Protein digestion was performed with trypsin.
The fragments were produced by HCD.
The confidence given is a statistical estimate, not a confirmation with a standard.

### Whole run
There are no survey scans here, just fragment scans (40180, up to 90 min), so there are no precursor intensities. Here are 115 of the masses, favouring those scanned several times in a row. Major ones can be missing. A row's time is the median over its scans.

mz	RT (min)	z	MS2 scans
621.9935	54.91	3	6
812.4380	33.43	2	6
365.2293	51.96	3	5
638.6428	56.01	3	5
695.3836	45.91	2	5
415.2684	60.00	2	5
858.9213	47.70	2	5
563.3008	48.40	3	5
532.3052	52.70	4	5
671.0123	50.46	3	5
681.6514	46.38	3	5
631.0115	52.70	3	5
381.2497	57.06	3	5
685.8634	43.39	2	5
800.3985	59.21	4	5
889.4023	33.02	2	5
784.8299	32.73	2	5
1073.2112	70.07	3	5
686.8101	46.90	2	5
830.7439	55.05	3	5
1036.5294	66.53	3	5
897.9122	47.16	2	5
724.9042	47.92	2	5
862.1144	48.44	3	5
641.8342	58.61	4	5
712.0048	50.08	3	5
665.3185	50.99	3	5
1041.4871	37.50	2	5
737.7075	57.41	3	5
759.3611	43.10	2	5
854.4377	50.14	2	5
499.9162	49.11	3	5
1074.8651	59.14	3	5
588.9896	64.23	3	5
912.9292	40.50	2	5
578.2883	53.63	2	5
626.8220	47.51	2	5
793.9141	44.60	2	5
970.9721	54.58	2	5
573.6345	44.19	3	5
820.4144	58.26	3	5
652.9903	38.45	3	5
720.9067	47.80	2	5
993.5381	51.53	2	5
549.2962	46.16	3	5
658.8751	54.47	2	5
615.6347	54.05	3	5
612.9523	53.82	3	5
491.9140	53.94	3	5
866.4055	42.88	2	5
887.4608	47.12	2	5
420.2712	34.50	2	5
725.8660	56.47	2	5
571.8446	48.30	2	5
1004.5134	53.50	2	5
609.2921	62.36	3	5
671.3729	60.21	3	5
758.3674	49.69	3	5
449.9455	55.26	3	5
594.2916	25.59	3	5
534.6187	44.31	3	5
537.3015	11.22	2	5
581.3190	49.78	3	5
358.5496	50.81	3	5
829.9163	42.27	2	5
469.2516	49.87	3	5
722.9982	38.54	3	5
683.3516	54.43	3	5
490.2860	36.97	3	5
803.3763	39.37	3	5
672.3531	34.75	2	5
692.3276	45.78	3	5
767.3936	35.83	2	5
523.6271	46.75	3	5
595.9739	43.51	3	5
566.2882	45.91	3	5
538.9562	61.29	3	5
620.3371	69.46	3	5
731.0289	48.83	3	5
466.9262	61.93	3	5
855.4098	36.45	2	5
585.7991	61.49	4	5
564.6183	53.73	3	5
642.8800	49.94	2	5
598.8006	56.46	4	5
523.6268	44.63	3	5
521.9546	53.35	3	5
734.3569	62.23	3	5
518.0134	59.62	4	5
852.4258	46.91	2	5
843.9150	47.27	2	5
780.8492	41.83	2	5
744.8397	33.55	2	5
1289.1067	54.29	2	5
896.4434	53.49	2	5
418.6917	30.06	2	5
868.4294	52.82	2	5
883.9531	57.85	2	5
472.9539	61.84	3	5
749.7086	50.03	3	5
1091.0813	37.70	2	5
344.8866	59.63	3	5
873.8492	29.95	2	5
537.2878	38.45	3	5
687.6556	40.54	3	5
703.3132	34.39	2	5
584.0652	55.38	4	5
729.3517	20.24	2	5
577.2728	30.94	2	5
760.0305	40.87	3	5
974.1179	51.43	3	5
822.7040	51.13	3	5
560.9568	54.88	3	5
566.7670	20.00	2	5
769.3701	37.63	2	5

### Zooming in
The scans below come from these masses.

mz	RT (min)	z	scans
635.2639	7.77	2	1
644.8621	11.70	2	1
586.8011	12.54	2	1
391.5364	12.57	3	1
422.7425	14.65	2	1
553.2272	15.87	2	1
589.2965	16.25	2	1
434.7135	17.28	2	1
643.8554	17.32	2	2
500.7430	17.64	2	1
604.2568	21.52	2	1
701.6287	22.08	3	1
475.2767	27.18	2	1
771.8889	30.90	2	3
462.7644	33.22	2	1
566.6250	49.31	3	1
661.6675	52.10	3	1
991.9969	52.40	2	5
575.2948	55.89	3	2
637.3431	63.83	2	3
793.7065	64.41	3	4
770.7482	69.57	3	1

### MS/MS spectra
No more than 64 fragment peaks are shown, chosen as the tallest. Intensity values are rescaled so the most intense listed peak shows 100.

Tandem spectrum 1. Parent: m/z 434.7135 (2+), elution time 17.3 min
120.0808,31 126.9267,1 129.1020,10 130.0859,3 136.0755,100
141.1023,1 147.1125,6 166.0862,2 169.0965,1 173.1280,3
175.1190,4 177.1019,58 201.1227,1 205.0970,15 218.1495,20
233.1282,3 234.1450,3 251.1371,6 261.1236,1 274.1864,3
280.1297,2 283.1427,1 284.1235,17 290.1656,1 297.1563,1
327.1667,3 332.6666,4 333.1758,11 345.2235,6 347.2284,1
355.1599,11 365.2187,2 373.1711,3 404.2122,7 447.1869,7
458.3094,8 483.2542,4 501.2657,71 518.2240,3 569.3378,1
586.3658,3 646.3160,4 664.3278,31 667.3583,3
Plausible peptides: {"GFYPADAK": 0.99}
Assigned peaks: y1 = 147.11; y2 = 218.15; y3 = 333.18; y4 = 404.21; y5 = 501.27; y5++ = 251.14; y6 = 664.33; y6++ = 332.67; b2 = 205.10; y1-H2O = 129.10; y1-NH3 = 130.09; y2-NH3 = 201.12; y5-H2O = 483.25; y6-H2O = 646.32; a2 = 177.10; internal-PA-CO = 141.10; internal-PA = 169.10; internal-YP-CO = 233.13; internal-YP = 261.12; internal-PAD = 284.12; internal-PADA = 355.16; internal-YPAD = 447.19; imm. F = 120.08; imm. Y = 136.08

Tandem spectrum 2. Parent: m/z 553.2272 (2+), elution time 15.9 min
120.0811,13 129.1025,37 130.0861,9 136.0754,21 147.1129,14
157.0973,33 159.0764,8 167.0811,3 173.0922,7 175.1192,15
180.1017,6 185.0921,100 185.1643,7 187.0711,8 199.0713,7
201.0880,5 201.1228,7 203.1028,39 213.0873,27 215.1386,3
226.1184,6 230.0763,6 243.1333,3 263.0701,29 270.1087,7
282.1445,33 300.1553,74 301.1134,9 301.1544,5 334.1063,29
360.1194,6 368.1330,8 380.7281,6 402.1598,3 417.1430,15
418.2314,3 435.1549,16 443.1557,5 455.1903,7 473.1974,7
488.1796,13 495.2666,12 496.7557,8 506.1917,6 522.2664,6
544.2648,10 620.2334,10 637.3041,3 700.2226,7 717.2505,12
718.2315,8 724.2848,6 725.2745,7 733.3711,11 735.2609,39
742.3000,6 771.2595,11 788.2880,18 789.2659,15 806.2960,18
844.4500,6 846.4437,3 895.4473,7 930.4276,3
Plausible peptides: {"M[Oxidation]DATANDAPSP": 0.99}
Assigned peaks: y2 = 203.10; y3 = 300.16; b2 = 263.07; b3 = 334.11; b4 = 435.15; b5 = 506.19; b6 = 620.23; b7 = 735.26; b8 = 806.30; y2-H2O = 185.09; y3-H2O = 282.14; b2-CH4SO = 199.07; b3-CH4SO = 270.11; b4-H2O = 417.14; b5-H2O = 488.18; b7-H2O = 717.25; b7-NH3 = 718.23; b8-CH4SO = 742.30; b8-H2O = 788.29; b8-NH3 = 789.27; internal-DA-CO = 159.08; internal-AT = 173.09; internal-DA = 187.07; internal-ND = 230.08; internal-AND = 301.11; internal-TAND = 402.16

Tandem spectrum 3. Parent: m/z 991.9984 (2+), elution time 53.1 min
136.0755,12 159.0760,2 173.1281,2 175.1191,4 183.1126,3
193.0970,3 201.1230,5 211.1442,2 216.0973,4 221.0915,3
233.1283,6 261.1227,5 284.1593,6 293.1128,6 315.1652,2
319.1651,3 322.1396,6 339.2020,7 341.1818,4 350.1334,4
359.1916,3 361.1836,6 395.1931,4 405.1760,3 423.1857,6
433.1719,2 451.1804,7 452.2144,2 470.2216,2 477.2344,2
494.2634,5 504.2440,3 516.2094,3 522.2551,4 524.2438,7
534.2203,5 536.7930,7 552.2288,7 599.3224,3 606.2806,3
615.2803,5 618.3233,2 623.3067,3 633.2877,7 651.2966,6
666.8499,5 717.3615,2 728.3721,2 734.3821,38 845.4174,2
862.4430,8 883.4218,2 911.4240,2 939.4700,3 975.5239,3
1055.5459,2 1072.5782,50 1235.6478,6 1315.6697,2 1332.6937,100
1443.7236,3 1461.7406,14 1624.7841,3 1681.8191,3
Plausible peptides: {"VTTGYEPYPLQPIYGER": 0.99}
Assigned peaks: y1 = 175.12; y3 = 361.18; y4 = 524.24; y6 = 734.38; y7 = 862.44; y8 = 975.52; y9 = 1072.58; y9++ = 536.79; y10 = 1235.65; y10++ = 618.32; y11 = 1332.69; y11++ = 666.85; y12 = 1461.74; y13 = 1624.78; y14 = 1681.82; b2 = 201.12; b4 = 359.19; b5 = 522.26; b6 = 651.30; y6-NH3 = 717.36; y7-NH3 = 845.42; y9-NH3 = 1055.55; y11-NH3 = 1315.67; y12-H2O = 1443.72; y15-NH3++ = 883.42; b2-H2O = 183.11; b3-H2O = 284.16; b4-H2O = 341.18; b5-H2O = 504.24; b6-H2O = 633.29; a2 = 173.13; a5 = 494.26; a6 = 623.31; internal-TG = 159.08; internal-GY-CO = 193.10; internal-PL = 211.14; internal-GY = 221.09; internal-PY-CO = 233.13; internal-PY = 261.12; internal-YE = 293.11; internal-TGY = 322.14; internal-PLQ = 339.20; internal-GYE = 350.13; internal-TTGY = 423.19; internal-TGYE = 451.18; internal-PYPLQ = 599.32; imm. Y = 136.08

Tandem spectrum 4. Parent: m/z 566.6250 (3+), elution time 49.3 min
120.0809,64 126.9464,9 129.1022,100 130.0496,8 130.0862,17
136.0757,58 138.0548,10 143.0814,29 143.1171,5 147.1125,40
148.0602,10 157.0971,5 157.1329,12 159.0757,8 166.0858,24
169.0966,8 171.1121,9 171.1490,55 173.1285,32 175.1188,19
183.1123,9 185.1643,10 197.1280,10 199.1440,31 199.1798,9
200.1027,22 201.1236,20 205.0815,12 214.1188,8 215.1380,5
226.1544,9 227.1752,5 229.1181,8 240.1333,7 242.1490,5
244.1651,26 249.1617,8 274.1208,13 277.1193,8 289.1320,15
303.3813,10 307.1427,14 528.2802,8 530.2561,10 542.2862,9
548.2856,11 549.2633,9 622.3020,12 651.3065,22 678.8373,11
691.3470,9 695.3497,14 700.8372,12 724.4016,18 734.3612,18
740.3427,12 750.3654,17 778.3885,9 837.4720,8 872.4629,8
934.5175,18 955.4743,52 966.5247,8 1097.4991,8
Plausible peptides: {"AAAQIC[Carbamidomethyl]KPYFLQC[Carbamidomethyl]K": 0.90}
Assigned peaks: y1 = 147.11; y2 = 307.14; y4 = 548.29; y5 = 695.35; y7 = 955.47; y8++ = 542.29; y9++ = 622.30; y10++ = 678.84; y12++ = 778.39; b2 = 143.08; b3 = 214.12; y1-H2O = 129.10; y1-NH3 = 130.09; y2-H2O = 289.13; y11-NH3++ = 734.36; imm. F = 120.08; imm. Y = 136.08

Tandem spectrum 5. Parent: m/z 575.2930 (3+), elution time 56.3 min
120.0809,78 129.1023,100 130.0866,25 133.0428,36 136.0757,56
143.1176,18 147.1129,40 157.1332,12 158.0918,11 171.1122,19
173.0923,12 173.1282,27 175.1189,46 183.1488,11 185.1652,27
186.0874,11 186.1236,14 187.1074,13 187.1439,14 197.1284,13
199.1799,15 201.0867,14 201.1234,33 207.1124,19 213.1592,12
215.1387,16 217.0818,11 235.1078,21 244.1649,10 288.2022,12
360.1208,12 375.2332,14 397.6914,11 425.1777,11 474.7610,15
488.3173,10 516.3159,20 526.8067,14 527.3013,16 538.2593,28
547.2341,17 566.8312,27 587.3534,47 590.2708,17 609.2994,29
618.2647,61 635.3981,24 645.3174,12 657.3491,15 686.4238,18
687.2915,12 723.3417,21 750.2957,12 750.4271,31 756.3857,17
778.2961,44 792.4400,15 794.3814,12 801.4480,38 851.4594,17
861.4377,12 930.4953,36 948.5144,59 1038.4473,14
Plausible peptides: {"HASELANAEDVAEVLR": 0.99}
Assigned peaks: y1 = 175.12; y2 = 288.20; y4 = 516.32; y5 = 587.35; y6 = 686.42; y7 = 801.45; y8 = 930.50; b4 = 425.18; b5 = 538.26; b6 = 609.30; b7 = 723.34; b8 = 794.38; b8++ = 397.69; b10 = 1038.45; y1-NH3 = 158.09
Probable co-eluting peptide: RC[Carbamidomethyl]ETAC[Carbamidomethyl]PTDFLSIR, charge 3, m/z 575.94; its peaks: y3 = 375.23; y4 = 488.32; b5 = 618.26; b6 = 778.30; y7 = 851.46; y8 = 948.51

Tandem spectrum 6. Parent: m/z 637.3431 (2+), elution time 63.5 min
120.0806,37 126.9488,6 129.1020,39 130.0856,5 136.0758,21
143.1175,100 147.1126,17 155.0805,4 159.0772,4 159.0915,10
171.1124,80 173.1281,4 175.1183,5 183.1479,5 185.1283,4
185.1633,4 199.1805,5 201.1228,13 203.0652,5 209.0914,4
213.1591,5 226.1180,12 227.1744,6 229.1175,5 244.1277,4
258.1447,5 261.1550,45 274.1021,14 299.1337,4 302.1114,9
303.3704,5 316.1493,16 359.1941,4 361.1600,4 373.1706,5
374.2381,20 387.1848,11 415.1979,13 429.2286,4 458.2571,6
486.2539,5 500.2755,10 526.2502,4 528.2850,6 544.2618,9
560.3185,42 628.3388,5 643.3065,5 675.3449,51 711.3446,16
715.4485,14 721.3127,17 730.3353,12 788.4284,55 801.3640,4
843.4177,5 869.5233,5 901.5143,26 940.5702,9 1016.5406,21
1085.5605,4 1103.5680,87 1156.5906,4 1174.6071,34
Plausible peptides: {"VASDLLDWINK": 0.99}
Assigned peaks: y1 = 147.11; y2 = 261.16; y3 = 374.24; y4 = 560.32; y5 = 675.34; y6 = 788.43; y7 = 901.51; y8 = 1016.54; y9 = 1103.57; y10 = 1174.61; b2 = 171.11; b3 = 258.14; b4 = 373.17; b5 = 486.25; y1-H2O = 129.10; y1-NH3 = 130.09; y2-NH3 = 244.13; y9-H2O = 1085.56; y10-H2O = 1156.59; a2 = 143.12; a5 = 458.26; prec-H2O++ = 628.34; internal-AS = 159.08; internal-LL-CO = 199.18; internal-DL-CO = 201.12; internal-SD = 203.07; internal-LL = 227.17; internal-DL = 229.12; internal-ASD = 274.10; internal-DW = 302.11; internal-SDL = 316.15; internal-ASDL = 387.18; internal-LDW = 415.20; imm. W = 159.09

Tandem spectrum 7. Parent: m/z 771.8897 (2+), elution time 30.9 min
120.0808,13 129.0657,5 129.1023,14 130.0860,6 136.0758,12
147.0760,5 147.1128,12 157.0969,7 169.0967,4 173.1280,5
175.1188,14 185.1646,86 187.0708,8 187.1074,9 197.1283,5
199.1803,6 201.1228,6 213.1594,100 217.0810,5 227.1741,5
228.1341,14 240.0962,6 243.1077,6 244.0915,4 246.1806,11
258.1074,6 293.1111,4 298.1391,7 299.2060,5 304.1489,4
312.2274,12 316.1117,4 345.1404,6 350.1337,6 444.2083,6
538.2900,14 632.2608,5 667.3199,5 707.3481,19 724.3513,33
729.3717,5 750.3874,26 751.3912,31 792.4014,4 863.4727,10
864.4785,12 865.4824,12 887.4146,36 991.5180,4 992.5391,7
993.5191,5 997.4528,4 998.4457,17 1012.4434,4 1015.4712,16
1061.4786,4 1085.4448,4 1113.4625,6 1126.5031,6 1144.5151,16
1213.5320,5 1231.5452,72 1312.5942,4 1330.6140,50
Plausible peptides: unknown

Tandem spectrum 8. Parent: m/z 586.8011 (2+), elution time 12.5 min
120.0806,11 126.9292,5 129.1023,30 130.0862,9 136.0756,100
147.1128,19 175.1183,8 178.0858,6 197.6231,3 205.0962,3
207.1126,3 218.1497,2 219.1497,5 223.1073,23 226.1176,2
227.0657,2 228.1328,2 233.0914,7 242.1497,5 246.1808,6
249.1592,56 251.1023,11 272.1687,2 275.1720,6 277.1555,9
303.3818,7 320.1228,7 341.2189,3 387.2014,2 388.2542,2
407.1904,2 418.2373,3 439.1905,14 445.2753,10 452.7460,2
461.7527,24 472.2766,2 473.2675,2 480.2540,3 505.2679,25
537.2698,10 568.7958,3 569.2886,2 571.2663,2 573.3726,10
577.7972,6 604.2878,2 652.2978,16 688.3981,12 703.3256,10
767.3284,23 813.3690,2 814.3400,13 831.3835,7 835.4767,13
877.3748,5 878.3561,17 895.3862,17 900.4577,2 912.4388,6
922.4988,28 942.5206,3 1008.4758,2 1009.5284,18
Plausible peptides: {"YSSFDKGIGAK": 0.99}
Assigned peaks: y1 = 147.11; y2 = 218.15; y3 = 275.17; y4 = 388.25; y5 = 445.28; y6 = 573.37; y7 = 688.40; y8++ = 418.24; y9 = 922.50; y9++ = 461.75; y10 = 1009.53; y10++ = 505.27; b2 = 251.10; y1-H2O = 129.10; y1-NH3 = 130.09; y9-H2O++ = 452.75; b2-H2O = 233.09; b3-H2O = 320.12; b7-H2O = 767.33; b10-H2O = 1008.48; a2 = 223.11; prec-H2O++ = 577.80; internal-GIG = 228.13; internal-IGA = 242.15; imm. F = 120.08; imm. Y = 136.08

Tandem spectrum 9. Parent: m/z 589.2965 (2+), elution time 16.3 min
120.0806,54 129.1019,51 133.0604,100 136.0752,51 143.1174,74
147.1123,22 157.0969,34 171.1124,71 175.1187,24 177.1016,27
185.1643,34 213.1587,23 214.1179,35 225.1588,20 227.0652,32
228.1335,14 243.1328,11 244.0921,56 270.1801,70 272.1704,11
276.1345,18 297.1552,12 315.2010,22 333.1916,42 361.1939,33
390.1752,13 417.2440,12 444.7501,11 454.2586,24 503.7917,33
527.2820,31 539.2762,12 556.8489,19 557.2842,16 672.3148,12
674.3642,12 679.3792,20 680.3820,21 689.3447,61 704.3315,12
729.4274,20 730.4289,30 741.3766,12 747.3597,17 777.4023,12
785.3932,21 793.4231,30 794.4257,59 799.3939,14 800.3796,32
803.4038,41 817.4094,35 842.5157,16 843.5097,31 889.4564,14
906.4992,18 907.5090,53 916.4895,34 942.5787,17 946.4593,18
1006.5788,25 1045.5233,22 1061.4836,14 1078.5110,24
Plausible peptides: {"VGGFQGKEIEN": 0.99}
Assigned peaks: y1 = 133.06; y6 = 689.34; y7 = 817.41; y10 = 1078.51; b2 = 157.10; b3 = 214.12; b7 = 674.36; b8 = 803.40; b9 = 916.49; b10 = 1045.52; y2-H2O = 244.09; y6-NH3 = 672.31; y7-H2O = 799.39; y7-NH3 = 800.38; y8-H2O = 946.46; y10-NH3 = 1061.48; b8-H2O = 785.39; a2 = 129.10; internal-GGFQ = 390.18; imm. F = 120.08

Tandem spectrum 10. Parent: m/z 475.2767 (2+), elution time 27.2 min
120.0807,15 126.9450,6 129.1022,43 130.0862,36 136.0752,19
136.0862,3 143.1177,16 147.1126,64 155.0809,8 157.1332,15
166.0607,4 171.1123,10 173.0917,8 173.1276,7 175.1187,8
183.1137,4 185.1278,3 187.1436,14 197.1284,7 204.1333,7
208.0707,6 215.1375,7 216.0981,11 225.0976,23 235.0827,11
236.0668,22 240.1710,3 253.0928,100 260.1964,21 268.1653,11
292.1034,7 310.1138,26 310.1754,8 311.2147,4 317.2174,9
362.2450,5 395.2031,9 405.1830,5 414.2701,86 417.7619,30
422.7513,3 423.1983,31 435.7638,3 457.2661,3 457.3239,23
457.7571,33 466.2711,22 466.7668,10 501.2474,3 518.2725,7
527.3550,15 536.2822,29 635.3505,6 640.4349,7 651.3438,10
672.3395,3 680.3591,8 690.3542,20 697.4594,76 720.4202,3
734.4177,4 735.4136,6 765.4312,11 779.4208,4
Plausible peptides: {"DHGIIPGIK": 0.99}
Assigned peaks: y1 = 147.11; y2 = 260.20; y3 = 317.22; y4 = 414.27; y5 = 527.36; y6 = 640.43; y7 = 697.46; y8++ = 417.76; b2 = 253.09; b3 = 310.11; b4 = 423.20; b5 = 536.28; b7 = 690.35; y1-H2O = 129.10; y1-NH3 = 130.09; b2-H2O = 235.08; b3-H2O = 292.10; b4-H2O = 405.18; b5-H2O = 518.27; b7-H2O = 672.34; a2 = 225.10; a4 = 395.20; prec-H2O++ = 466.27; prec-NH3++ = 466.77; internal-GI-CO = 143.12; internal-PG = 155.08; internal-GI = 171.11; internal-IPG = 268.17

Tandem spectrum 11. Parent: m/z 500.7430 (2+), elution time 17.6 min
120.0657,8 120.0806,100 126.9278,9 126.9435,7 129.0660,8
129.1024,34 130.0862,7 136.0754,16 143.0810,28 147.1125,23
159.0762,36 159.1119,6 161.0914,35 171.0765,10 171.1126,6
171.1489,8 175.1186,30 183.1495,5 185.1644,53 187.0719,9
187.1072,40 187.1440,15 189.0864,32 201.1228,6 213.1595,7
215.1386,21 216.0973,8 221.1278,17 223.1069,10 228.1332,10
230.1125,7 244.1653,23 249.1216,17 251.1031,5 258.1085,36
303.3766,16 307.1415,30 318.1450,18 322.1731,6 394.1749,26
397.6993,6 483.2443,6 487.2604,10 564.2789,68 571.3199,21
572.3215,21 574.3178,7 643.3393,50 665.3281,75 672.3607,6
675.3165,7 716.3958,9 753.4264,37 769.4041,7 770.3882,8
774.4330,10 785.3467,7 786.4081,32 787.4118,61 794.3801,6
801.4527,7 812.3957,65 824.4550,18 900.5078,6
Plausible peptides: {"STFTGLSC[Carbamidomethyl]K": 0.99}
Assigned peaks: y1 = 147.11; y2 = 307.14; y3 = 394.17; y5 = 564.28; y6 = 665.33; y7 = 812.40; b2 = 189.09; y1-H2O = 129.10; y1-NH3 = 130.09; y7-H2O = 794.38; y7-H2O++ = 397.70; b2-H2O = 171.08; b3-H2O = 318.15; a2 = 161.09; imm. F = 120.08

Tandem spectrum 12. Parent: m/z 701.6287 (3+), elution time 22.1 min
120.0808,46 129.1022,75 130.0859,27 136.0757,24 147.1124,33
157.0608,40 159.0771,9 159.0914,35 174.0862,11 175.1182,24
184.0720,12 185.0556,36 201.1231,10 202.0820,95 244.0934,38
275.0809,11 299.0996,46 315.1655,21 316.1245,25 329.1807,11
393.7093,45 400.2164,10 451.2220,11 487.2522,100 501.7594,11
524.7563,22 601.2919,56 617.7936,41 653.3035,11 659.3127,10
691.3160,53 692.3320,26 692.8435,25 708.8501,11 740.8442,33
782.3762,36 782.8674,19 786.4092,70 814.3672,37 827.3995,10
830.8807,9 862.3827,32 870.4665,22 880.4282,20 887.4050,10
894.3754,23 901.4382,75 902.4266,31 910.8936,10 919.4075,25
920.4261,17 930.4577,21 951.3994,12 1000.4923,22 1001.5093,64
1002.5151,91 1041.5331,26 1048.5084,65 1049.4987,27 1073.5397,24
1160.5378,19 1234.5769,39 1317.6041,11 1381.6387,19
Plausible peptides: {"SNNC[Carbamidomethyl]M[Oxidation]VM[Oxidation]WFDGKNPNEK": 0.99}
Assigned peaks: y1 = 147.11; y4 = 487.25; y5 = 601.29; y7 = 786.41; y7++ = 393.71; y8 = 901.44; y8++ = 451.22; y9 = 1048.51; y9++ = 524.76; y10 = 1234.58; y10++ = 617.79; y11 = 1381.64; y11++ = 691.32; y12++ = 740.84; y13++ = 814.37; y14++ = 894.38; y15++ = 951.40; b2 = 202.08; b3 = 316.12; y1-H2O = 129.10; y1-NH3 = 130.09; y11-CH4SO++ = 659.31; y12-CH4SO++ = 708.85; y14-CH4SO++ = 862.38; y15-CH4SO++ = 919.41; b2-H2O = 184.07; b2-NH3 = 185.06; b3-NH3 = 299.10; a2 = 174.09; internal-NE = 244.09; internal-NC[Carbamidomethyl] = 275.08; imm. F = 120.08; imm. W = 159.09

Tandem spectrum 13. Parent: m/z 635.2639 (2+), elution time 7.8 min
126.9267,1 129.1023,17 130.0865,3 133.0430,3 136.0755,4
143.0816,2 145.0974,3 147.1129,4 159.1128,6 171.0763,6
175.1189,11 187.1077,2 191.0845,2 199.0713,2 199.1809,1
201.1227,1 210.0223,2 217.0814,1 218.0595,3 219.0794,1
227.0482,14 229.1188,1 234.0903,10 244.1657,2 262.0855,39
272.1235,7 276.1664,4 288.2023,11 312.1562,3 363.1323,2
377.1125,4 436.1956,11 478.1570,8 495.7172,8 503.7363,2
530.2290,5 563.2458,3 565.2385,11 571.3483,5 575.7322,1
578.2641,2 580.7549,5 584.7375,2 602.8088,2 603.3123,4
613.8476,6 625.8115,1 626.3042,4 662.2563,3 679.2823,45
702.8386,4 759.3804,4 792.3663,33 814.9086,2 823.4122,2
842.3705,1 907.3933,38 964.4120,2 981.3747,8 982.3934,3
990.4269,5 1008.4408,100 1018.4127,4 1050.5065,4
Plausible peptides: {"TC[Carbamidomethyl]TDINEC[Carbamidomethyl]TR": 0.99}
Assigned peaks: y1 = 175.12; y2 = 276.17; y3 = 436.20; y4 = 565.24; y5 = 679.28; y6 = 792.37; y7 = 907.39; y8 = 1008.44; y9++ = 584.74; b2 = 262.09; b3 = 363.13; b4 = 478.16; y5-NH3 = 662.26; y8-H2O = 990.43; y8-H2O++ = 495.72; y9-H2O++ = 575.73; a2 = 234.09; internal-TD-H2O = 199.07; internal-DI-CO = 201.12; internal-TD = 217.08; internal-DI = 229.12; internal-C[Carbamidomethyl]TD = 377.11; imm. C(cam) = 133.04

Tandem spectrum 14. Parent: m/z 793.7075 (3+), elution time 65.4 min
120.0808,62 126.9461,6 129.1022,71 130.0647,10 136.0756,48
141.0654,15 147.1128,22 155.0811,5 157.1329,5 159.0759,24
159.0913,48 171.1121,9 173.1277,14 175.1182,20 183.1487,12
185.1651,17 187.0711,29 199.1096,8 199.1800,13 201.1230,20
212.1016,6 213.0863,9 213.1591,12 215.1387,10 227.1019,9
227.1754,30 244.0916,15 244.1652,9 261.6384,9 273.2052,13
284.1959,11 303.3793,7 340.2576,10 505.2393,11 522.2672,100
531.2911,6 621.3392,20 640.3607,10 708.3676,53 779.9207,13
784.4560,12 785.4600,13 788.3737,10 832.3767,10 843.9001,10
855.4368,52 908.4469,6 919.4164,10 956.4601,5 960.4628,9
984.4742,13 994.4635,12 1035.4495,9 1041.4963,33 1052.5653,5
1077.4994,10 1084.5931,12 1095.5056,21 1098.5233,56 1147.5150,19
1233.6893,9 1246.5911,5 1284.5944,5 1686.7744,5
Plausible peptides: {"GEGSSFKPGFTWGGEFSVPSYR": 0.99}
Assigned peaks: y1 = 175.12; y4 = 522.27; y4++ = 261.64; y5 = 621.34; y6 = 708.37; y7 = 855.44; y8 = 984.47; y9 = 1041.50; y10 = 1098.52; y11 = 1284.59; y15 = 1686.77; y15++ = 843.90; b2 = 187.07; b3 = 244.09; b10 = 994.46; b11 = 1095.51; y4-NH3 = 505.24; b11-H2O = 1077.50; a2 = 159.08; internal-PG = 155.08; imm. F = 120.08; imm. Y = 136.08; imm. W = 159.09

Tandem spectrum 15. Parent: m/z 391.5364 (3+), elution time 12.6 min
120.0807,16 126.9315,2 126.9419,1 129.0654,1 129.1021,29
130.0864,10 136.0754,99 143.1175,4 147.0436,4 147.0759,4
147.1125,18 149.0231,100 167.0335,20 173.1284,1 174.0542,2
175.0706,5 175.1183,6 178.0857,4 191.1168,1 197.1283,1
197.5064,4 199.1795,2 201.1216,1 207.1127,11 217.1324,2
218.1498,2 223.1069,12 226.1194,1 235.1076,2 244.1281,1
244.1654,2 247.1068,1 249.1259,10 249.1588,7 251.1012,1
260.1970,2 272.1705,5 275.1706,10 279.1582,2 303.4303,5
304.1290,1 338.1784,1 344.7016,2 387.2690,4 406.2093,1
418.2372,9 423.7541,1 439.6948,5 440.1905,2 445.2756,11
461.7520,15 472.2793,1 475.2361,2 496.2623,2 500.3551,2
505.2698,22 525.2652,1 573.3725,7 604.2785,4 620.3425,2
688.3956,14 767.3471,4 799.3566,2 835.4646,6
The same neutral mass as scan 8, in a different charge state and at about the same time. Recurring here: that scan's y2, y3, y5, y6, y7, y8++, y9++ and y10++.
Plausible peptides: {"YSSFDKGIGAK": 0.99}
Assigned peaks: y1 = 147.11; y2 = 218.15; y3 = 275.17; y5 = 445.28; y6 = 573.37; y7 = 688.40; y7++ = 344.70; y8 = 835.46; y8++ = 418.24; y8+++ = 279.16; y9++ = 461.75; y10++ = 505.27; b2 = 251.10; y1-H2O = 129.10; y1-NH3 = 130.09; y2-NH3 = 201.12; y10-H2O++ = 496.26; a2 = 223.11; internal-GA = 129.07; internal-SS-CO = 147.08; internal-SS = 175.07; internal-SF-CO = 207.11; internal-SF = 235.11; internal-DK = 244.13; imm. F = 120.08; imm. Y = 136.08

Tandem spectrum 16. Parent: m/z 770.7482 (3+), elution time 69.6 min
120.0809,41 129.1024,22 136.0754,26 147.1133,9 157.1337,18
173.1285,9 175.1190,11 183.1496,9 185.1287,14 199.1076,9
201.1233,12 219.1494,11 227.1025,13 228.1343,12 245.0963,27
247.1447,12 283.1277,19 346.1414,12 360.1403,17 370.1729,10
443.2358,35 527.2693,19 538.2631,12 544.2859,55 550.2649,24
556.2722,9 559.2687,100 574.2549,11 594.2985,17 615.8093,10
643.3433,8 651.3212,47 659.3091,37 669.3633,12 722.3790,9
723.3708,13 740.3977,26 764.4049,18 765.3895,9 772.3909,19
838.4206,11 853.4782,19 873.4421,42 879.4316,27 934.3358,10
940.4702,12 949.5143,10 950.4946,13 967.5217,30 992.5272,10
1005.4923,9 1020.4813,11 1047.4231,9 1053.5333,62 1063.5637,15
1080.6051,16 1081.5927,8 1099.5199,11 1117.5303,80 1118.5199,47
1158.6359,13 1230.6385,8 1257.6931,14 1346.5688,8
Plausible peptides: {"GGLPSNASVLAILPM[Oxidation]TLDTPGNR": 0.90}
Assigned peaks: y1 = 175.12; y4 = 443.24; y5 = 544.29; y6 = 659.31; y7 = 772.39; y8 = 873.44; y9 = 1020.48; y10 = 1117.53; y10++ = 559.27; y11++ = 615.81; b3 = 228.13; b11 = 967.52; b12 = 1080.61; y10-CH4SO = 1053.53; y10-H2O = 1099.52; y10-CH4SO++ = 527.27; y10-H2O++ = 550.26; b9-H2O = 765.39; b11-H2O = 949.51; b11-NH3 = 950.49; internal-LA-CO = 157.13; internal-LA = 185.13; internal-TP = 199.11; internal-PM[Oxidation] = 245.10; internal-PM[Oxidation]T = 346.14; internal-PSNA = 370.17; internal-PSNASV = 556.27; internal-PM[Oxidation]TLD = 574.25

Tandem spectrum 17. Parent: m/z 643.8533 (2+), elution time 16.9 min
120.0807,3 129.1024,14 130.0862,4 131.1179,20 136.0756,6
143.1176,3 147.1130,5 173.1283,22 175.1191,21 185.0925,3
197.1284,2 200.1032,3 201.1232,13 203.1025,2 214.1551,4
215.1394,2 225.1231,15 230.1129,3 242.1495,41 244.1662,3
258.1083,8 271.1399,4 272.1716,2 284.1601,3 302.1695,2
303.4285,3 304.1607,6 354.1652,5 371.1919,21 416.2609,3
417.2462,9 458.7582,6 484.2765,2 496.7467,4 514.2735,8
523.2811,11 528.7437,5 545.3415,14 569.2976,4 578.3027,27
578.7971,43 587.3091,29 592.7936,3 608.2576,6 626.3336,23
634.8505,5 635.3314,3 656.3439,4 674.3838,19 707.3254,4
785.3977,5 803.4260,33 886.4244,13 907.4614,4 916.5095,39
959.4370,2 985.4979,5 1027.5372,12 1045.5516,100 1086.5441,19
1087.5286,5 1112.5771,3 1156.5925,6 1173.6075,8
Plausible peptides: {"IQELEEKIER": 0.99}
Assigned peaks: y1 = 175.12; y2 = 304.16; y3 = 417.25; y4 = 545.34; y5 = 674.38; y6 = 803.43; y7 = 916.51; y7++ = 458.76; y8 = 1045.55; y8++ = 523.28; y9 = 1173.61; y9++ = 587.31; b2 = 242.15; b3 = 371.19; b4 = 484.28; b9 = 1112.58; y8-H2O = 1027.54; y8-H2O++ = 514.27; y9-NH3 = 1156.59; y9-H2O++ = 578.30; y9-NH3++ = 578.80; b2-NH3 = 225.12; b3-NH3 = 354.17; a2 = 214.16; prec-H2O++ = 634.85; prec-NH3++ = 635.33; internal-QE-CO = 230.11; internal-QE = 258.11

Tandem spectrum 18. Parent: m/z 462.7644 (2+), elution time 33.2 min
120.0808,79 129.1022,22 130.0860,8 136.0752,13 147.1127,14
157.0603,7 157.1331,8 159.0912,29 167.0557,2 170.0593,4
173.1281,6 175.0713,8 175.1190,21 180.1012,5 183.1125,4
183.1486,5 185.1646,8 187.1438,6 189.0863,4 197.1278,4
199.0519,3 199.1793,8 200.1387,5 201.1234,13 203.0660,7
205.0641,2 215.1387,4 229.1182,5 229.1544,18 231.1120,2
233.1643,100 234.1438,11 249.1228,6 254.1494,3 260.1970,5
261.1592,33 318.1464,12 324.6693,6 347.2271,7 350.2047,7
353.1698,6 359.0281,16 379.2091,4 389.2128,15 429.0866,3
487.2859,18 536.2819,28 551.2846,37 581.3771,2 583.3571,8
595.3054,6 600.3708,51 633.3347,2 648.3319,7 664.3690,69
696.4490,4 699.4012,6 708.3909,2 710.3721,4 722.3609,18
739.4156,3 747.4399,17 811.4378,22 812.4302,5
Plausible peptides: {"LFIGM[Oxidation]ISK": 0.90}
Assigned peaks: y1 = 147.11; y2 = 234.14; y3 = 347.23; y5 = 551.28; y6 = 664.37; y7 = 811.44; b2 = 261.16; y1-H2O = 129.10; y1-NH3 = 130.09; y5-CH4SO = 487.29; y6-CH4SO = 600.37; y7-CH4SO = 747.44; a2 = 233.16; internal-IS-CO = 173.13; internal-IS-H2O = 183.11; internal-IS = 201.12; internal-GM[Oxidation] = 205.06; internal-IGM[Oxidation] = 318.15; imm. F = 120.08

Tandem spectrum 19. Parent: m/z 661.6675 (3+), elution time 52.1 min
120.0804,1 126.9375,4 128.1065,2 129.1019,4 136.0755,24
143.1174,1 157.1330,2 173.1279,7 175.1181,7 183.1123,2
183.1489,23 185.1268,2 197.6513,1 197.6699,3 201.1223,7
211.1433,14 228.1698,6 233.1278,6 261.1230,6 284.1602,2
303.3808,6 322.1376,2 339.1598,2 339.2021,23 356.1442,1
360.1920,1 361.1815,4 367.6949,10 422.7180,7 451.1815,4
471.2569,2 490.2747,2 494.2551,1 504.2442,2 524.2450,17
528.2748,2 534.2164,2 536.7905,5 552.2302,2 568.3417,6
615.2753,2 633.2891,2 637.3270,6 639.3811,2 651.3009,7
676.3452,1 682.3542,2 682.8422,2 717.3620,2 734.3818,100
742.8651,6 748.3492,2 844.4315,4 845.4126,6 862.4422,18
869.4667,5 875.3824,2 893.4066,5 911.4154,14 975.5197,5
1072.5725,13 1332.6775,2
The same neutral mass as scan 3, in a different charge state. The peaks in common include that scan's y3, y4, y6, y7, y8, y9, y9++ and y11.
Plausible peptides: {"VTTGYEPYPLQPIYGER": 0.99}
Assigned peaks: y1 = 175.12; y3 = 361.18; y4 = 524.25; y5 = 637.33; y6 = 734.38; y6++ = 367.69; y7 = 862.44; y8 = 975.52; y9 = 1072.57; y9++ = 536.79; y11 = 1332.68; b2 = 201.12; b6 = 651.30; b7 = 748.35; b8 = 911.42; y6-NH3 = 717.36; y7-H2O = 844.43; y7-NH3 = 845.41; y7-H2O++ = 422.72; y9-NH3++ = 528.27; b2-H2O = 183.11; b3-H2O = 284.16; b5-H2O = 504.24; b6-H2O = 633.29; b8-H2O = 893.41; a2 = 173.13; internal-PL-CO = 183.15; internal-PL = 211.14; internal-PY-CO = 233.13; internal-PY = 261.12; internal-TGY = 322.14; internal-PLQ = 339.20; internal-TGYE = 451.18; internal-PYPL = 471.26; imm. Y = 136.08

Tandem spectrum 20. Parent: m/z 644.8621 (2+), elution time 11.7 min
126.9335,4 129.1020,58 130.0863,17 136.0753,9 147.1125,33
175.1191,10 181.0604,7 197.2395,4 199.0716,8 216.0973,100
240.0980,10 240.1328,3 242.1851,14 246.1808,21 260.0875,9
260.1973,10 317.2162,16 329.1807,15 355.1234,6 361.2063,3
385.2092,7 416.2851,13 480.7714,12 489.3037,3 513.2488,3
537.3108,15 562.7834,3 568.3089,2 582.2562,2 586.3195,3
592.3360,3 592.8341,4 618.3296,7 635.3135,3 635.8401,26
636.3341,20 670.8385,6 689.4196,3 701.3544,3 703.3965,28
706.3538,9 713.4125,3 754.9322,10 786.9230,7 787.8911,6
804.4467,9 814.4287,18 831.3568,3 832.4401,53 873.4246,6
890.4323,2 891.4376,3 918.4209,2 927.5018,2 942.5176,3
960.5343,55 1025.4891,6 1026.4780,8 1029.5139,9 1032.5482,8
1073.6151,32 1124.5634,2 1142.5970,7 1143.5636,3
Plausible peptides: {"SQIKEGTEVGLK": 0.99}
Assigned peaks: y1 = 147.11; y2 = 260.20; y3 = 317.22; y4 = 416.29; y7 = 703.40; y8 = 832.44; y9 = 960.53; y9++ = 480.77; y10 = 1073.62; y10++ = 537.31; b2 = 216.10; b3 = 329.18; b5 = 586.32; b8 = 873.42; b10 = 1029.51; b11 = 1142.60; y1-H2O = 129.10; y1-NH3 = 130.09; y2-H2O = 242.19; y8-H2O = 814.43; y9-H2O = 942.52; y11-H2O++ = 592.34; y11-NH3++ = 592.83; b2-NH3 = 199.07; b5-H2O = 568.31

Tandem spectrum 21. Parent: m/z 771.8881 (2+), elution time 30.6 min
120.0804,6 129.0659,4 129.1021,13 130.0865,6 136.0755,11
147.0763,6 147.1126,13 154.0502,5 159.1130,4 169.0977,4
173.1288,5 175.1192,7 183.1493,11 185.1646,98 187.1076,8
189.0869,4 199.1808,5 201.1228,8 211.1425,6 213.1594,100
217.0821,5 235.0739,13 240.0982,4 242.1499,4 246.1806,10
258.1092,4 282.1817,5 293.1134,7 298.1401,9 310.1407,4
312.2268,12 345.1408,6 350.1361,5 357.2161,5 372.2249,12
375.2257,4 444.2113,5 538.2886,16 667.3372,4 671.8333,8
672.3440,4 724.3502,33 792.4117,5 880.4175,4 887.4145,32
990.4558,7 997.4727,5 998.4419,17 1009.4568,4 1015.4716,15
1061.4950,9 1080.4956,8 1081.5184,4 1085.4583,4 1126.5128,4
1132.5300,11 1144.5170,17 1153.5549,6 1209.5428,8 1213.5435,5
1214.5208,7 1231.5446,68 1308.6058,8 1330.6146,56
Plausible peptides: no peptide assigned

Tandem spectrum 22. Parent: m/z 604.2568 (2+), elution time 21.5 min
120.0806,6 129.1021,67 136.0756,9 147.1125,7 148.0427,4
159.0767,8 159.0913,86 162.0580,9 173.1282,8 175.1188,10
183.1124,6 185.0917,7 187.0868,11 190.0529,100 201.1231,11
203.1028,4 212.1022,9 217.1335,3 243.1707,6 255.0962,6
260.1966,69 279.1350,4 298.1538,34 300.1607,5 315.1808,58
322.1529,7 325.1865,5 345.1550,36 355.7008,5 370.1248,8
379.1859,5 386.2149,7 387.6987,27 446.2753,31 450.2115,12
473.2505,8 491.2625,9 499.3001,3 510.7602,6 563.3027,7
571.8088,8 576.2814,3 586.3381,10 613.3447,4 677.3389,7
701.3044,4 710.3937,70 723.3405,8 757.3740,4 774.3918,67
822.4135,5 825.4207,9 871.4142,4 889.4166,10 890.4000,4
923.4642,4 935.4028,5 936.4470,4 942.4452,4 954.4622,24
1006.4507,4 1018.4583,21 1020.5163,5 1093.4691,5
Plausible peptides: {"[Acetyl]-M[Oxidation]EDPNLQM[Oxidation]R": 0.99}
Assigned peaks: y1 = 175.12; y2 = 322.15; y3 = 450.21; y5 = 677.34; y6 = 774.39; y6++ = 387.70; y7 = 889.42; y8 = 1018.46; b1 = 190.05; y3-CH4SO = 386.21; y4-CH4SO = 499.30; y5-CH4SO = 613.34; y6-CH4SO = 710.39; y6-CH4SO++ = 355.70; y6-NH3++ = 379.19; y7-CH4SO = 825.42; y7-H2O = 871.41; y8-CH4SO = 954.46; b2-CH4SO = 255.10; b3-CH4SO = 370.12; a1 = 162.06; internal-PNL = 325.19

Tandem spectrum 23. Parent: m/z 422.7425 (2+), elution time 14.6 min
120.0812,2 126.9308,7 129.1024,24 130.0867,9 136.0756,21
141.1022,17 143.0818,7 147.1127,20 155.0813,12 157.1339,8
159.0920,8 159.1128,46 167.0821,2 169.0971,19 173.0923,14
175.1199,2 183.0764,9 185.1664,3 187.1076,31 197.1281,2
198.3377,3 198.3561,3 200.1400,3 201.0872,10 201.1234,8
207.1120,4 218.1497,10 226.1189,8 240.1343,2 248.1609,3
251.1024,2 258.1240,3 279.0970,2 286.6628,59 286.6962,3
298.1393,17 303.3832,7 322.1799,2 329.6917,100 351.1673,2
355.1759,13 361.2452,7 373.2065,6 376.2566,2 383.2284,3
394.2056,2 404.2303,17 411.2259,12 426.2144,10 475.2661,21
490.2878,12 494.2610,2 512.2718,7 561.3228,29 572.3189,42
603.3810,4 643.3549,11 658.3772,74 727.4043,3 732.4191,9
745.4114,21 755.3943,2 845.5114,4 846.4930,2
Plausible peptides: {"VSPAELTK": 0.99}
Assigned peaks: y1 = 147.11; y2 = 248.16; y3 = 361.25; y4 = 490.29; y5 = 561.32; y6 = 658.38; y6++ = 329.69; y7 = 745.41; y7++ = 373.21; b2 = 187.11; y1-H2O = 129.10; y1-NH3 = 130.09; y7-H2O = 727.40; b2-H2O = 169.10; a2 = 159.11; internal-PAE = 298.14; internal-PAEL = 411.23; internal-PAELT = 512.27
Probable co-eluting peptide: EAAPAWAK, charge 2, m/z 422.22; its peaks: b2 = 201.09; y2 = 218.15; y3 = 404.23; y4 = 475.27; y5 = 572.32; y6 = 643.35

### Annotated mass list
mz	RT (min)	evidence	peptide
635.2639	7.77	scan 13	TC[Carbamidomethyl]TDINEC[Carbamidomethyl]TR
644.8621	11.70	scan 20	SQIKEGTEVGLK
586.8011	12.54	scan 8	YSSFDKGIGAK
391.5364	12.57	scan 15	YSSFDKGIGAK
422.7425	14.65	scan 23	VSPAELTK
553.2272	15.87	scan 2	M[Oxidation]DATANDAPSP
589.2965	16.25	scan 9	VGGFQGKEIEN
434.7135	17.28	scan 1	GFYPADAK
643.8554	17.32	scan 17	IQELEEKIER
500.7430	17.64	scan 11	STFTGLSC[Carbamidomethyl]K
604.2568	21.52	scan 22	[Acetyl]-M[Oxidation]EDPNLQM[Oxidation]R
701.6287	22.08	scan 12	SNNC[Carbamidomethyl]M[Oxidation]VM[Oxidation]WFDGKNPNEK
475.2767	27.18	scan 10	DHGIIPGIK
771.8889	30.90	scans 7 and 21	unlabelled
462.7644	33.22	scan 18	LFIGM[Oxidation]ISK
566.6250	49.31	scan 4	AAAQIC[Carbamidomethyl]KPYFLQC[Carbamidomethyl]K
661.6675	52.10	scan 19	VTTGYEPYPLQPIYGER
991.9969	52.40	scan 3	VTTGYEPYPLQPIYGER
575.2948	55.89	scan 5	HASELANAEDVAEVLR
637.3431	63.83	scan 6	VASDLLDWINK
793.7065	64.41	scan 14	GEGSSFKPGFTWGGEFSVPSYR
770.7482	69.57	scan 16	GGLPSNASVLAILPM[Oxidation]TLDTPGNR